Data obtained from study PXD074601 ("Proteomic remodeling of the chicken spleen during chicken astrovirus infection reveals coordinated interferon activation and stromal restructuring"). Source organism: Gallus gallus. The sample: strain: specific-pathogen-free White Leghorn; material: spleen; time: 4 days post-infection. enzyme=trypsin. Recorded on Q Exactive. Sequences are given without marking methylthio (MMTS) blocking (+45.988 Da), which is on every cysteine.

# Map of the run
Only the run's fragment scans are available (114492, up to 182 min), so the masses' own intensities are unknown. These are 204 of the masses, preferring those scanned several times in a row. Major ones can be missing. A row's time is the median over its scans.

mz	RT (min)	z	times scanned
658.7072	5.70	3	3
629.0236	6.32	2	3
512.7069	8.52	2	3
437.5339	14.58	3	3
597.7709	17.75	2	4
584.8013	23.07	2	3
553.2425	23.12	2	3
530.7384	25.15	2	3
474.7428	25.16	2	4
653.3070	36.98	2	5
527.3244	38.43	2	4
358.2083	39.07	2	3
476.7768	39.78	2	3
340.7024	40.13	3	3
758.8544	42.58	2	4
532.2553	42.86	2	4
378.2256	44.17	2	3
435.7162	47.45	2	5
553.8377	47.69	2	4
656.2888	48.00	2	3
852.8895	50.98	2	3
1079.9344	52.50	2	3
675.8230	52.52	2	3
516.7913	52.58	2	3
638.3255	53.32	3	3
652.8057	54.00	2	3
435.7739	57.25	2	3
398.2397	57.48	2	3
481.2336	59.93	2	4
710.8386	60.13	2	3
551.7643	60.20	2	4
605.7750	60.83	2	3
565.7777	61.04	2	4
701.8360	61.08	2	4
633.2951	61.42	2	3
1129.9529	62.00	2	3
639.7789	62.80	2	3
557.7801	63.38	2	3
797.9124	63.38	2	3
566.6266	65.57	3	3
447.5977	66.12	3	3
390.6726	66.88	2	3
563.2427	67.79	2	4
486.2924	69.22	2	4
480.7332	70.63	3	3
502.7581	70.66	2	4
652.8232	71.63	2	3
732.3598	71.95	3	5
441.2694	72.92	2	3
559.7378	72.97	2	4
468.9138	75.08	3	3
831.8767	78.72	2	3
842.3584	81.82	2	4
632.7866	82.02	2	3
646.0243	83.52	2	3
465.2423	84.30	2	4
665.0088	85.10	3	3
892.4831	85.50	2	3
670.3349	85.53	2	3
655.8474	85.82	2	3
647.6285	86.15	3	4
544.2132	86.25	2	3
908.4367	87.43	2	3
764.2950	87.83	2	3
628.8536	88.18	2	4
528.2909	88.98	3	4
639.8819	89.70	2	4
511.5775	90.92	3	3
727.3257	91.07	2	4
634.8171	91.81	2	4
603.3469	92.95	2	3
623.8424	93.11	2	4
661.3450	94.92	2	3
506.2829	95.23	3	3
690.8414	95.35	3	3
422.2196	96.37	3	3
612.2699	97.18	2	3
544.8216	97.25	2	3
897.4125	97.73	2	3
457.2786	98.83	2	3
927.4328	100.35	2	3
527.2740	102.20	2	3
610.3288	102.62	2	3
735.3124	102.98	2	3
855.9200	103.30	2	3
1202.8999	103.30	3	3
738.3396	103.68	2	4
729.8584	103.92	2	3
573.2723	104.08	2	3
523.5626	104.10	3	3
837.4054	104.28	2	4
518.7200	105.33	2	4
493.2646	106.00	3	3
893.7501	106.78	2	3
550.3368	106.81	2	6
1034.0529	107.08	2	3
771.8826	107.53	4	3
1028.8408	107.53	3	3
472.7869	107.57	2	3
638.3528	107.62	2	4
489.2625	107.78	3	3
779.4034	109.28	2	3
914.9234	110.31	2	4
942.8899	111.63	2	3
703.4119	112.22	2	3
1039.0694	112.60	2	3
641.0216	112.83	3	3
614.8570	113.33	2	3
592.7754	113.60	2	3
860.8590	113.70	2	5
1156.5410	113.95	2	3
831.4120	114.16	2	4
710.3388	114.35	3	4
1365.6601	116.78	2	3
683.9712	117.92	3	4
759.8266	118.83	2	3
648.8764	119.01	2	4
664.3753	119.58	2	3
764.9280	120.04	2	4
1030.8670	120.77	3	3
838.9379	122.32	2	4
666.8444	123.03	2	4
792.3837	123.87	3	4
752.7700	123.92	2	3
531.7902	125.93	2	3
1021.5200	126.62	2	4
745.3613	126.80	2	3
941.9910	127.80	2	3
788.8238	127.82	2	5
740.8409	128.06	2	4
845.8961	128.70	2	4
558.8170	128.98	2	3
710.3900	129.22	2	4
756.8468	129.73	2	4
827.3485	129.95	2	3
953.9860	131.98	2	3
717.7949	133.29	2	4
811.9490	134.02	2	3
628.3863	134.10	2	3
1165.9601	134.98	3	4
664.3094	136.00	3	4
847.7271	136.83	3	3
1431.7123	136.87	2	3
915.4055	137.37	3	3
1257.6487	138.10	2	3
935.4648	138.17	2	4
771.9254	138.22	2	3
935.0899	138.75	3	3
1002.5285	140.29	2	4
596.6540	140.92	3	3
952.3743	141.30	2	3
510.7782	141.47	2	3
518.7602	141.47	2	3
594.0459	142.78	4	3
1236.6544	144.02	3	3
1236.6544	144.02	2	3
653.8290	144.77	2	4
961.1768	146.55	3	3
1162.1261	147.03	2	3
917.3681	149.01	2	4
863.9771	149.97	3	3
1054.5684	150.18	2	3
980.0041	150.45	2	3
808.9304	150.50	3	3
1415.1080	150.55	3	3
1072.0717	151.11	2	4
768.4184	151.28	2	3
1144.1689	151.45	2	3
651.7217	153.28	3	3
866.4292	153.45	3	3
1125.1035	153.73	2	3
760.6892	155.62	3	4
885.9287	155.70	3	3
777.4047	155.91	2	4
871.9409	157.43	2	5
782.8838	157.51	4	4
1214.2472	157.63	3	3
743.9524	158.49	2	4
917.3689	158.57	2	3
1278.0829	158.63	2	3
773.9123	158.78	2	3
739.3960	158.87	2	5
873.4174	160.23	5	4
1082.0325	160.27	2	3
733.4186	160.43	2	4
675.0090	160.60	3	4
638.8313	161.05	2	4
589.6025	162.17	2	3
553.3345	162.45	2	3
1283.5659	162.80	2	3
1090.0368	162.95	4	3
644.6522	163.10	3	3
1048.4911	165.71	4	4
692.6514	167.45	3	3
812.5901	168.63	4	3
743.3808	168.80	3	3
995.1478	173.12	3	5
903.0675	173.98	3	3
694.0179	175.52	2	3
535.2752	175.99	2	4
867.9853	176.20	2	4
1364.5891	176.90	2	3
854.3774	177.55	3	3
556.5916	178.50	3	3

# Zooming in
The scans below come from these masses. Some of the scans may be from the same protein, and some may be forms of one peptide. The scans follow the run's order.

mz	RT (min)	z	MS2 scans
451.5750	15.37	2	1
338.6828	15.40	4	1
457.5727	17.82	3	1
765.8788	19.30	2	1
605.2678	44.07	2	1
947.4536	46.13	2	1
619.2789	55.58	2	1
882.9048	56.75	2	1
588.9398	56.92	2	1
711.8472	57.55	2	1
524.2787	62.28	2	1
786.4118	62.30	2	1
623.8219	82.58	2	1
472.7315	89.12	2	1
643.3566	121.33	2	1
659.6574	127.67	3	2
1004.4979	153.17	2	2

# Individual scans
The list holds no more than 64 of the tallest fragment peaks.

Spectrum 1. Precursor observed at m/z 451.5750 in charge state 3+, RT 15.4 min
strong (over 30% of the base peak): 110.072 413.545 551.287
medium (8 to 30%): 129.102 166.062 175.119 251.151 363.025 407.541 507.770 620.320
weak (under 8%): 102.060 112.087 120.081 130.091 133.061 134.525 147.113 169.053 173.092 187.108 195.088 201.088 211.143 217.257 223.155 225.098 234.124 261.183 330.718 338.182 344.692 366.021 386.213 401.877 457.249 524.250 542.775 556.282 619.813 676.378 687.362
Interpretation: IHSTHRPHPGGR picked at isotope +1 (prob. 99%)
Source protein: Mitogen-activated protein kinase kinase kinase kinase (LOC107055388, A0A8V0Y9Q1)
Marked peaks: imm. H at 110.072, imm. R-NH3 at 112.087, y1 at 175.119, a2 at 223.155, HS internal at 225.098, b2 at 251.151, b3 at 338.182, y4 at 386.213, y11+++ at 413.545, y8++ at 457.249, y9++ at 507.770, y10-NH3++ at 542.775, y10++ at 551.287, y11++ at 619.813, y6 at 620.320

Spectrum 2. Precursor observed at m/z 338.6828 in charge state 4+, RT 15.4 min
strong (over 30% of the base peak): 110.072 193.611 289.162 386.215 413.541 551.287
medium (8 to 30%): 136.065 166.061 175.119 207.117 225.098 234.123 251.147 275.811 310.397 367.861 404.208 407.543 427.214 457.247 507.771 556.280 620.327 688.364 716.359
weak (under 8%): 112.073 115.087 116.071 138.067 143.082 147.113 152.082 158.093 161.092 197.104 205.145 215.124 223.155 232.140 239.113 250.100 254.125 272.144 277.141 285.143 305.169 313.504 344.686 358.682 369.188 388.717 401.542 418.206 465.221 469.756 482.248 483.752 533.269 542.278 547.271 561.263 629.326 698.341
Interpretation: IHSTHRPHPGGR (prob. 99%)
Source protein: Mitogen-activated protein kinase kinase kinase kinase (LOC107055388, A0A8V0Y9Q1)
Marked peaks: imm. H at 110.072, y1-NH3 at 158.093, y1 at 175.119, y4++ at 193.611, HS-CO internal at 197.104, a2 at 223.155, HS internal at 225.098, y2 at 232.140, TH internal at 239.113, y3 at 289.162, y8+++ at 305.169, y10+++ at 367.861, y4-NH3 at 369.188, y4 at 386.215, y7++ at 388.717, y8++ at 457.247, STHR internal at 482.248, b8++ at 483.752, y9++ at 507.771, y10-H2O++ at 542.278, y10++ at 551.287, y6 at 620.327

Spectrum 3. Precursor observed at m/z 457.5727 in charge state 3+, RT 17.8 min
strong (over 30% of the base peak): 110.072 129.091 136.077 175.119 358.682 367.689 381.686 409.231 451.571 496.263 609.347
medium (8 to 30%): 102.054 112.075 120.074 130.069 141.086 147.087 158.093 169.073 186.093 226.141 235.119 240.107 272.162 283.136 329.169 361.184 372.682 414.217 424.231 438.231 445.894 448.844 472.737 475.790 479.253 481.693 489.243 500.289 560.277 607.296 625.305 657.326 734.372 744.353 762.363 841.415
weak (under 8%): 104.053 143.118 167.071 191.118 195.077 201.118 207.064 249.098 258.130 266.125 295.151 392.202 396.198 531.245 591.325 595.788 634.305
Interpretation: EQRPGGHLSPHR (prob. 99%)
Source protein: Mitogen-activated protein kinase kinase kinase kinase (LOC107055388, A0A8V0Y9Q1)
Marked peaks: a1 at 102.054, imm. H at 110.072, y1-NH3 at 158.093, y1 at 175.119, PH internal at 235.119, y2-NH3 at 295.151, b7-H2O++ at 372.682, b7++ at 381.686, y3-NH3 at 392.202, b3-H2O at 396.198, y3 at 409.231, b8++ at 438.231, precursor-H2O+++ at 451.571, b9-H2O++ at 472.737, y9++ at 479.253, y4 at 496.263, b6-H2O at 607.296, y5 at 609.347, b6 at 625.305, a7 at 734.372, b7-H2O at 744.353, b7 at 762.363

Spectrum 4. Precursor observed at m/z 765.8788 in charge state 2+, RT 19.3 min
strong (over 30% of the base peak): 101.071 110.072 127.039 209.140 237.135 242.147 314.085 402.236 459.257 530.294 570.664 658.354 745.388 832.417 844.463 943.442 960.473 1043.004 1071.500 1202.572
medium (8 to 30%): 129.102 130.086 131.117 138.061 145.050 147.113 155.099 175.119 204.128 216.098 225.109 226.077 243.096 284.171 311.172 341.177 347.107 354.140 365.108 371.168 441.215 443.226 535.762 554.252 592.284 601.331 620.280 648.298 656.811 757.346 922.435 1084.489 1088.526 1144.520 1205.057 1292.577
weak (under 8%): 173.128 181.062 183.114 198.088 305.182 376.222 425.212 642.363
Interpretation: LSQNQQSSGAAGPTGK (prob. 99%)
Source protein: LUC7 like 3 pre-mRNA splicing factor (LUC7L3, A0A1D5P7P5)
Marked peaks: imm. Q at 101.071, y1-H2O at 129.102, y1-NH3 at 130.086, y1 at 147.113, a2 at 173.128, b2-H2O at 183.114, SQ-H2O internal at 198.088, SQ internal at 216.098, y3 at 305.182, b3-H2O at 311.172, QNQ internal at 371.168, y4 at 402.236, b4-H2O at 425.212, b4 at 443.226, y5 at 459.257, y6 at 530.294, y12-H2O++ at 535.762, b5-NH3 at 554.252, y7 at 601.331, y14-H2O++ at 656.811, y8 at 658.354, y9 at 745.388, y10 at 832.417, y11-NH3 at 943.442, y11 at 960.473, y12-NH3 at 1071.500, y12 at 1088.526, y13 at 1202.572

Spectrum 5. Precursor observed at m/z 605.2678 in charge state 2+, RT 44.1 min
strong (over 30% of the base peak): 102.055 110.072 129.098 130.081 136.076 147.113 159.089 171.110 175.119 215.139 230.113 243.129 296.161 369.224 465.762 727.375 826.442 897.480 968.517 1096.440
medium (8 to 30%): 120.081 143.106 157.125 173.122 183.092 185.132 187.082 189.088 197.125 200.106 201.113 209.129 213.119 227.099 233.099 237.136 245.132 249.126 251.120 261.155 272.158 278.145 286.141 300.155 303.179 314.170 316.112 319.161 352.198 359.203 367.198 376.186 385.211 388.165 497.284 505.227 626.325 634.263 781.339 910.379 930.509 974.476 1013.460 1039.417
Interpretation: IGEEFEEDNK (prob. 99%)
Source protein: Nicotinamide nucleotide adenylyltransferase 1 (NMNAT1, A0A8V0Z6W5)
Marked peaks: imm. E at 102.055, imm. F at 120.081, y1 at 147.113, b2 at 171.110, y2 at 261.155, a3 at 272.158, b3 at 300.155, y3 at 376.186, y4 at 505.227, y5 at 634.263, y6 at 781.339, y7 at 910.379, y8 at 1039.417, y9 at 1096.440

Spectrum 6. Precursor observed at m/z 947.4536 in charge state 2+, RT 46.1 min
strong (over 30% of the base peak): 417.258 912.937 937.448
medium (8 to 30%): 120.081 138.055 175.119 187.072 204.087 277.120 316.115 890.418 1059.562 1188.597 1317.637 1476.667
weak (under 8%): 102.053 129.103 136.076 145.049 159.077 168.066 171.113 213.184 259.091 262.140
Interpretation: IGEEFEEDNKGLDNRK picked at isotope +1 (prob. 90%)
Source protein: Nicotinamide nucleotide adenylyltransferase 1 (NMNAT1, A0A8V0Z6W5)
Marked peaks: imm. F at 120.081, y1-H2O at 129.103, b2 at 171.113, GEE internal at 316.115, y3 at 417.258, y15++ at 890.418, y9 at 1059.562, y10 at 1188.597, y11 at 1317.637, b13 at 1476.667

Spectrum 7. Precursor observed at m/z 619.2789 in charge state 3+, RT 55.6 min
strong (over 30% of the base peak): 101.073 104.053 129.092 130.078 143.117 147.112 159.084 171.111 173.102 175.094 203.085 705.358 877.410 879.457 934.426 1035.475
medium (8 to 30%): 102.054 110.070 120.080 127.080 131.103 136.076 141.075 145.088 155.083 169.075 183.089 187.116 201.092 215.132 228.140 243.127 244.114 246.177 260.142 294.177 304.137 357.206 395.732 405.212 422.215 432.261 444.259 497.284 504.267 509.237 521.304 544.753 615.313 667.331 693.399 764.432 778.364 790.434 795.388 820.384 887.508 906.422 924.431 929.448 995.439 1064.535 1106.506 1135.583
Interpretation: no reliable match

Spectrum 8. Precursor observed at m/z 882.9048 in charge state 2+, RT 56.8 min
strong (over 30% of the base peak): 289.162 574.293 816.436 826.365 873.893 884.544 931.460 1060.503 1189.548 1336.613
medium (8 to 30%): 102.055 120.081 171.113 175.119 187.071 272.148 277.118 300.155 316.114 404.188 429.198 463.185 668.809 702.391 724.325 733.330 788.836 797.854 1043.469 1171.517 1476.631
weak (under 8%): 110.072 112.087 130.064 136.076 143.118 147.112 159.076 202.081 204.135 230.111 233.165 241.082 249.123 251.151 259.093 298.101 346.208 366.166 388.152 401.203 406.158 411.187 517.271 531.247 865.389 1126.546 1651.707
Against scan 5, this peptide measures about 555.27 Da heavier. Shared peaks include scan 5's b2 and b3. Moved by the same mass: scan 5's y1 to 702.391 (y6 here), y2 to 816.436 (y7 here), y3 to 931.460 (y8 here), y4 to 1060.503 (y9 here), y5 to 1189.548 (y10 here).
Interpretation: IGEEFEEDNKGLDNR (prob. 99%)
Source protein: Nicotinamide nucleotide adenylyltransferase 1 (NMNAT1, A0A8V0Z6W5)
Marked peaks: imm. E at 102.055, imm. R-NH3 at 112.087, imm. F at 120.081, a2 at 143.118, GE-CO internal at 159.076, b2 at 171.113, y1 at 175.119, GE internal at 187.071, EE-H2O internal at 241.082, EF-CO internal at 249.123, EE internal at 259.093, EF internal at 277.118, y2 at 289.162, GEE-H2O internal at 298.101, b3 at 300.155, GEE internal at 316.114, EEF-H2O internal at 388.152, a4 at 401.203, y3 at 404.188, EEF internal at 406.158, b4-H2O at 411.187, b4 at 429.198, GEEF internal at 463.185, y4 at 517.271, y5 at 574.293, y11++ at 668.809, y6 at 702.391, y12-H2O++ at 724.325, y12++ at 733.330, y13++ at 797.854, y7 at 816.436, y14++ at 826.365, precursor-H2O++ at 873.893, y8 at 931.460, y9-NH3 at 1043.469, y9 at 1060.503, y10 at 1189.548, y11 at 1336.613, y14 at 1651.707

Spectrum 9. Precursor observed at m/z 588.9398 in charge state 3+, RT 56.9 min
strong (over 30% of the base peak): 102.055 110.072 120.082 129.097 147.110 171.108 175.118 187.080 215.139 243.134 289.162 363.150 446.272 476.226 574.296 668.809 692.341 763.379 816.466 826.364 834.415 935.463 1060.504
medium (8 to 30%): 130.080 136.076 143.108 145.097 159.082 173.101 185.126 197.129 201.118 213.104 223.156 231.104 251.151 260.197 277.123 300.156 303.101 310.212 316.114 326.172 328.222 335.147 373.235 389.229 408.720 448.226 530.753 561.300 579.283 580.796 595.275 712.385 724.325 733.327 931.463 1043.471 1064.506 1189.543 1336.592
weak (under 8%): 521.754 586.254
Same neutral mass as scan 8, in a different charge state and at about the same time. Shared peaks include scan 8's y5, y8, y9, y10, y11, y11++, y12++ and y14++.
Interpretation: IGEEFEEDNKGLDNR (prob. 99%)
Source protein: Nicotinamide nucleotide adenylyltransferase 1 (NMNAT1, A0A8V0Z6W5)
Marked peaks: imm. E at 102.055, imm. F at 120.082, y1 at 175.118, y2 at 289.162, b3 at 300.156, GEE internal at 316.114, y7++ at 408.720, y9-H2O++ at 521.754, y9++ at 530.753, y5 at 574.296, y10++ at 595.275, y11++ at 668.809, y12-H2O++ at 724.325, y12++ at 733.327, y14++ at 826.364, y8 at 931.463, y9-NH3 at 1043.471, y9 at 1060.504, y10 at 1189.543, y11 at 1336.592

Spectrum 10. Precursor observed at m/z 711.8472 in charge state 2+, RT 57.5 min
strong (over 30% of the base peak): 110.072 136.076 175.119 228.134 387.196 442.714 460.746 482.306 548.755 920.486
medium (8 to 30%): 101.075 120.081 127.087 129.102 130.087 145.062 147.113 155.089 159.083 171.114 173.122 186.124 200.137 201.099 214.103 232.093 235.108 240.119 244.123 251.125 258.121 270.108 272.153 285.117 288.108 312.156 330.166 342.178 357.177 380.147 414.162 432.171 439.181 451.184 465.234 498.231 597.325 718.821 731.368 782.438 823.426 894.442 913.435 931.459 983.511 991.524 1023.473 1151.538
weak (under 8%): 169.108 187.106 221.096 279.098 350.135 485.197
Interpretation: SGSAEAPPEDPLPR (prob. 99%)
Source protein: Mitogen-activated protein kinase kinase kinase kinase (LOC107055388, A0A8V0Y9Q1)
Marked peaks: b2 at 145.062, y1 at 175.119, b3 at 232.093, b4-H2O at 285.117, b5-H2O at 414.162, b5 at 432.171, PPED internal at 439.181, y8++ at 460.746, y4 at 482.306, b6-H2O at 485.197, y5 at 597.325, y7 at 823.426, y8 at 920.486, y9 at 991.524, b12 at 1151.538

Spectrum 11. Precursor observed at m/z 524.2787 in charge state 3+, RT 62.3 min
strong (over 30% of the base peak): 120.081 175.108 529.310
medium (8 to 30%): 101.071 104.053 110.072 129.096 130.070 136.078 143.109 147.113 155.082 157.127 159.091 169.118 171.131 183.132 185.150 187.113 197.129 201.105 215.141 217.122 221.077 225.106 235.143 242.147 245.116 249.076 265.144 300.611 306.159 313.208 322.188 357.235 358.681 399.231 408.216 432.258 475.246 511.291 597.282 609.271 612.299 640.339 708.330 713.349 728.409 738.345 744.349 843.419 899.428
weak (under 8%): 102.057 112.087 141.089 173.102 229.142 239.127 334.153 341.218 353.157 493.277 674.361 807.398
Interpretation: MLSHQFVAQPGLSR (prob. 90%)
Source protein: Mitogen-activated protein kinase kinase kinase kinase (LOC107055388, A0A8V0Y9Q1)
Marked peaks: imm. Q at 101.071, imm. M at 104.053, imm. H at 110.072, imm. R-NH3 at 112.087, imm. F at 120.081, SHQ internal at 353.157, y4 at 432.258, y5 at 529.310, b5 at 597.282, y6-NH3 at 640.339, y7 at 728.409, b6 at 744.349, b7 at 843.419

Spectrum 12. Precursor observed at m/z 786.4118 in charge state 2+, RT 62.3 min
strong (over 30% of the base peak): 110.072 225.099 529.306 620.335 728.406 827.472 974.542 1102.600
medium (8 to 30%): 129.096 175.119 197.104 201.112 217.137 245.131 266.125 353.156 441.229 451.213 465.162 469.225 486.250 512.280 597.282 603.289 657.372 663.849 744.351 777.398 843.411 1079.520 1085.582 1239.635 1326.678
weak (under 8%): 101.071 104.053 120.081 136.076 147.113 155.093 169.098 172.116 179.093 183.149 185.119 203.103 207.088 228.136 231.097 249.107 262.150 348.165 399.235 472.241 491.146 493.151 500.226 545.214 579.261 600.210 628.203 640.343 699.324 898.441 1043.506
Interpretation: MLSHQFVAQPGLSR picked at isotope +1 (prob. 99%)
Source protein: Mitogen-activated protein kinase kinase kinase kinase (LOC107055388, A0A8V0Y9Q1)
Marked peaks: imm. Q at 101.071, imm. M at 104.053, imm. H at 110.072, imm. F at 120.081, y1 at 175.119, SH-CO internal at 197.104, SH-H2O internal at 207.088, a2 at 217.137, SH internal at 225.099, b2 at 245.131, y2 at 262.150, HQ internal at 266.125, SHQ internal at 353.156, a4 at 441.229, b4-H2O at 451.213, b4 at 469.225, SHQF internal at 500.226, y5-NH3 at 512.280, y5 at 529.306, b5-H2O at 579.261, b5 at 597.282, y11++ at 620.335, y6-NH3 at 640.343, y6 at 657.372, y12++ at 663.849, y7 at 728.406, b6 at 744.351, precursor-NH3++ at 777.398, y8 at 827.472, b7 at 843.411, y9 at 974.542, y10-NH3 at 1085.582, y10 at 1102.600, y12 at 1326.678

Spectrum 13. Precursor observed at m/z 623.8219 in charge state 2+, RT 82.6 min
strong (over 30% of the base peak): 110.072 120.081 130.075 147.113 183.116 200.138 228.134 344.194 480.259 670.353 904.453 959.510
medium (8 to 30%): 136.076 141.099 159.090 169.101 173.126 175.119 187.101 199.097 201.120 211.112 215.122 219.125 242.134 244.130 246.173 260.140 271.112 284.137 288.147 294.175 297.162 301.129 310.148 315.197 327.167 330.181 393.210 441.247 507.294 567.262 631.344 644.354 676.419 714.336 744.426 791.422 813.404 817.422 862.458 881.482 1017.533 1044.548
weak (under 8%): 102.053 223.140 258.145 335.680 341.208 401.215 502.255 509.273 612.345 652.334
Interpretation: WTPAFHNFVK (prob. 90%)
Source protein: Mitogen-activated protein kinase kinase kinase kinase (LOC107055388, A0A8V0Y9Q1)
Marked peaks: imm. H at 110.072, imm. F at 120.081, y1 at 147.113, imm. W at 159.090, a2 at 260.140, y8++ at 480.259, y4 at 507.294, y5 at 644.354, PAFHNF internal at 714.336, y6 at 791.422, y7 at 862.458, y8 at 959.510
Likely interfering peptide: SIYHLEDIVR (2+, m/z 622.83): y1 at 175.119, y5 at 631.344, y6 at 744.426, y7 at 881.482, y8 at 1044.548

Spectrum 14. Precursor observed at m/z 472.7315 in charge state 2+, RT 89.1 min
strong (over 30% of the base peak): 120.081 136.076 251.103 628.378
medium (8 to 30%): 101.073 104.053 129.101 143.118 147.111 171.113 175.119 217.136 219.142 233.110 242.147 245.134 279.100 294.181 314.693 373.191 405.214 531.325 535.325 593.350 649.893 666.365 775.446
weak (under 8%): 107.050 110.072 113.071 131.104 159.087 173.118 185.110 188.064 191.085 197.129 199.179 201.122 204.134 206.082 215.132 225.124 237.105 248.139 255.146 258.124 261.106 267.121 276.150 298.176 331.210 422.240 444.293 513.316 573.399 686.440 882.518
Interpretation: DYMLQFK (prob. 99%)
Source protein: Nicotinamide nucleotide adenylyltransferase 1 (NMNAT1, A0A8V0Z6W5)
Marked peaks: imm. M at 104.053, imm. F at 120.081, imm. Y at 136.076, y1 at 147.111, ML-CO internal at 217.136, ML internal at 245.134, a2 at 251.103, b2 at 279.100, y2 at 294.181, MLQ internal at 373.191, y3-NH3 at 405.214, y3 at 422.240, y4 at 535.325, y5 at 666.365

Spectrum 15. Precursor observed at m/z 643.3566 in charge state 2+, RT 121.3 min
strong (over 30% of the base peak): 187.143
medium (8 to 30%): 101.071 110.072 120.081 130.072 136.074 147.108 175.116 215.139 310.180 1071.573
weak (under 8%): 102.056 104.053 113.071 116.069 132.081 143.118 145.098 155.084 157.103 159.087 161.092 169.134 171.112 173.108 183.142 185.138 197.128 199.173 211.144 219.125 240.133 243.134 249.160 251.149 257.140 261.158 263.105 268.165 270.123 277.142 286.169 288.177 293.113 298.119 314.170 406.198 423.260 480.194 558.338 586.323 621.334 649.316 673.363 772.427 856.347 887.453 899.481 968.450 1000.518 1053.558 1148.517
Interpretation: TIATALEYIYK (prob. 99%)
Source protein: Biogenesis of lysosome-related organelles complex 1 subunit 1 (BLOC1S1, A0A3Q3B116)
Marked peaks: imm. E at 102.056, imm. Y at 136.074, a2 at 187.143, b2-H2O at 197.128, b2 at 215.139, LE internal at 243.134, b3-H2O at 268.165, EY internal at 293.113, y2 at 310.180, ALE internal at 314.170, LEY internal at 406.198, y3 at 423.260, y4 at 586.323, y7 at 899.481, y9-H2O at 1053.558, y9 at 1071.573

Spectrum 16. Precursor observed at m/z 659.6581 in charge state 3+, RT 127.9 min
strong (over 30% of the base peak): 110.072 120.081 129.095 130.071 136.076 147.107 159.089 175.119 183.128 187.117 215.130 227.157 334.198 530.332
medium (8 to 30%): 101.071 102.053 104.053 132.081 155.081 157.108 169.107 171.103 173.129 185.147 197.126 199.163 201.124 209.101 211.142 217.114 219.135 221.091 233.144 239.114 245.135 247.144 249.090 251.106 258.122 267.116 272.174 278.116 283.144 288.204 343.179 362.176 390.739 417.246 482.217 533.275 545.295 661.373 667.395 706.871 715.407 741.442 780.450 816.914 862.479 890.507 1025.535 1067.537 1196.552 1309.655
Interpretation: GWTHWLEGDDLHLELR (prob. 99%)
Source protein: Nicotinamide nucleotide adenylyltransferase 1 (NMNAT1, A0A8V0Z6W5)
Marked peaks: imm. H at 110.072, y1-H2O at 157.108, imm. W at 159.089, y1 at 175.119, y2 at 288.204, y5++ at 334.198, y6++ at 390.739, y3 at 417.246, b4 at 482.217, y4 at 530.332, y5 at 667.395, y13++ at 816.914, y9 at 1067.537, y11 at 1309.655

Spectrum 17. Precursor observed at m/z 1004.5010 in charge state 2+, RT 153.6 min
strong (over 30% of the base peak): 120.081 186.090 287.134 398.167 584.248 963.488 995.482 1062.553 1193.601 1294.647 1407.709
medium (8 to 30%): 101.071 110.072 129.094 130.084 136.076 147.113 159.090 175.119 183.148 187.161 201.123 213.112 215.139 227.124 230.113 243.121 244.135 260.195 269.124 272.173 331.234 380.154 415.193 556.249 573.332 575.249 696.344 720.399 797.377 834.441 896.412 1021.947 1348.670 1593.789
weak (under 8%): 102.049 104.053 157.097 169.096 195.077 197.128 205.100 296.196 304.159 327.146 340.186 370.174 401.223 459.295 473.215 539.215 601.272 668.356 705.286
Interpretation: QTGQWITMVENFNQALK (prob. 99%)
Source protein: Biogenesis of lysosome-related organelles complex 1 subunit 1 (BLOC1S1, A0A3Q3B116)
Marked peaks: a1 at 101.071, imm. M at 104.053, imm. F at 120.081, y1-NH3 at 130.084, y1 at 147.113, imm. W at 159.090, IT-H2O internal at 197.128, IT internal at 215.139, b2 at 230.113, y2 at 260.195, b3-H2O at 269.124, b3 at 287.134, y3 at 331.234, b4-NH3 at 398.167, b4 at 415.193, y4 at 459.295, TGQW internal at 473.215, y5 at 573.332, b5-NH3 at 584.248, b5 at 601.272, b6-H2O at 696.344, y6 at 720.399, y7 at 834.441, y8 at 963.488, precursor-H2O++ at 995.482, y9 at 1062.553, y10 at 1193.601, y11 at 1294.647, y12 at 1407.709, y13 at 1593.789

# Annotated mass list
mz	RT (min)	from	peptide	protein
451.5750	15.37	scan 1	IHSTHRPHPGGR picked at isotope +1	Mitogen-activated protein kinase kinase kinase kinase (A0A8V0Y9Q1)
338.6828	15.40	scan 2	IHSTHRPHPGGR	Mitogen-activated protein kinase kinase kinase kinase (A0A8V0Y9Q1)
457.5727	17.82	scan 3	EQRPGGHLSPHR	Mitogen-activated protein kinase kinase kinase kinase (A0A8V0Y9Q1)
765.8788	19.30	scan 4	LSQNQQSSGAAGPTGK	LUC7L3
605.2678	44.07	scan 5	IGEEFEEDNK	NMNAT1
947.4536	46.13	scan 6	IGEEFEEDNKGLDNRK picked at isotope +1	NMNAT1
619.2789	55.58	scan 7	unlabelled	-
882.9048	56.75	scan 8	IGEEFEEDNKGLDNR	NMNAT1
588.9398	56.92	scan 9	IGEEFEEDNKGLDNR	NMNAT1
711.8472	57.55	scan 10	SGSAEAPPEDPLPR	Mitogen-activated protein kinase kinase kinase kinase (A0A8V0Y9Q1)
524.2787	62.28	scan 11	MLSHQFVAQPGLSR	Mitogen-activated protein kinase kinase kinase kinase (A0A8V0Y9Q1)
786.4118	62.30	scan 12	MLSHQFVAQPGLSR picked at isotope +1	Mitogen-activated protein kinase kinase kinase kinase (A0A8V0Y9Q1)
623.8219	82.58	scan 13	WTPAFHNFVK	Mitogen-activated protein kinase kinase kinase kinase (A0A8V0Y9Q1)
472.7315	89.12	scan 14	DYMLQFK	NMNAT1
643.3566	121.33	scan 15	TIATALEYIYK	BLOC1S1
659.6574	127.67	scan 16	GWTHWLEGDDLHLELR	NMNAT1
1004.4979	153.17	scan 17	QTGQWITMVENFNQALK	BLOC1S1

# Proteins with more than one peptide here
- Scans 1, 2, 3, 10, 11, 12 and 13: 5 peptides of Mitogen-activated protein kinase kinase kinase kinase (LOC107055388, A0A8V0Y9Q1). These scans cover residues 243-252, 268-281, 318-329, 413-426 and 583-594 of its 826 residues.
- Scans 5, 6, 8, 9, 14 and 16: 5 peptides of Nicotinamide nucleotide adenylyltransferase 1 (NMNAT1, A0A8V0Z6W5). These scans cover residues 259-281 and 305-320 of its 333 residues.
- Scans 15 and 17: 2 peptides of Biogenesis of lysosome-related organelles complex 1 subunit 1 (BLOC1S1, A0A3Q3B116). These scans cover residues 73-89 and 107-117 of its 125 residues.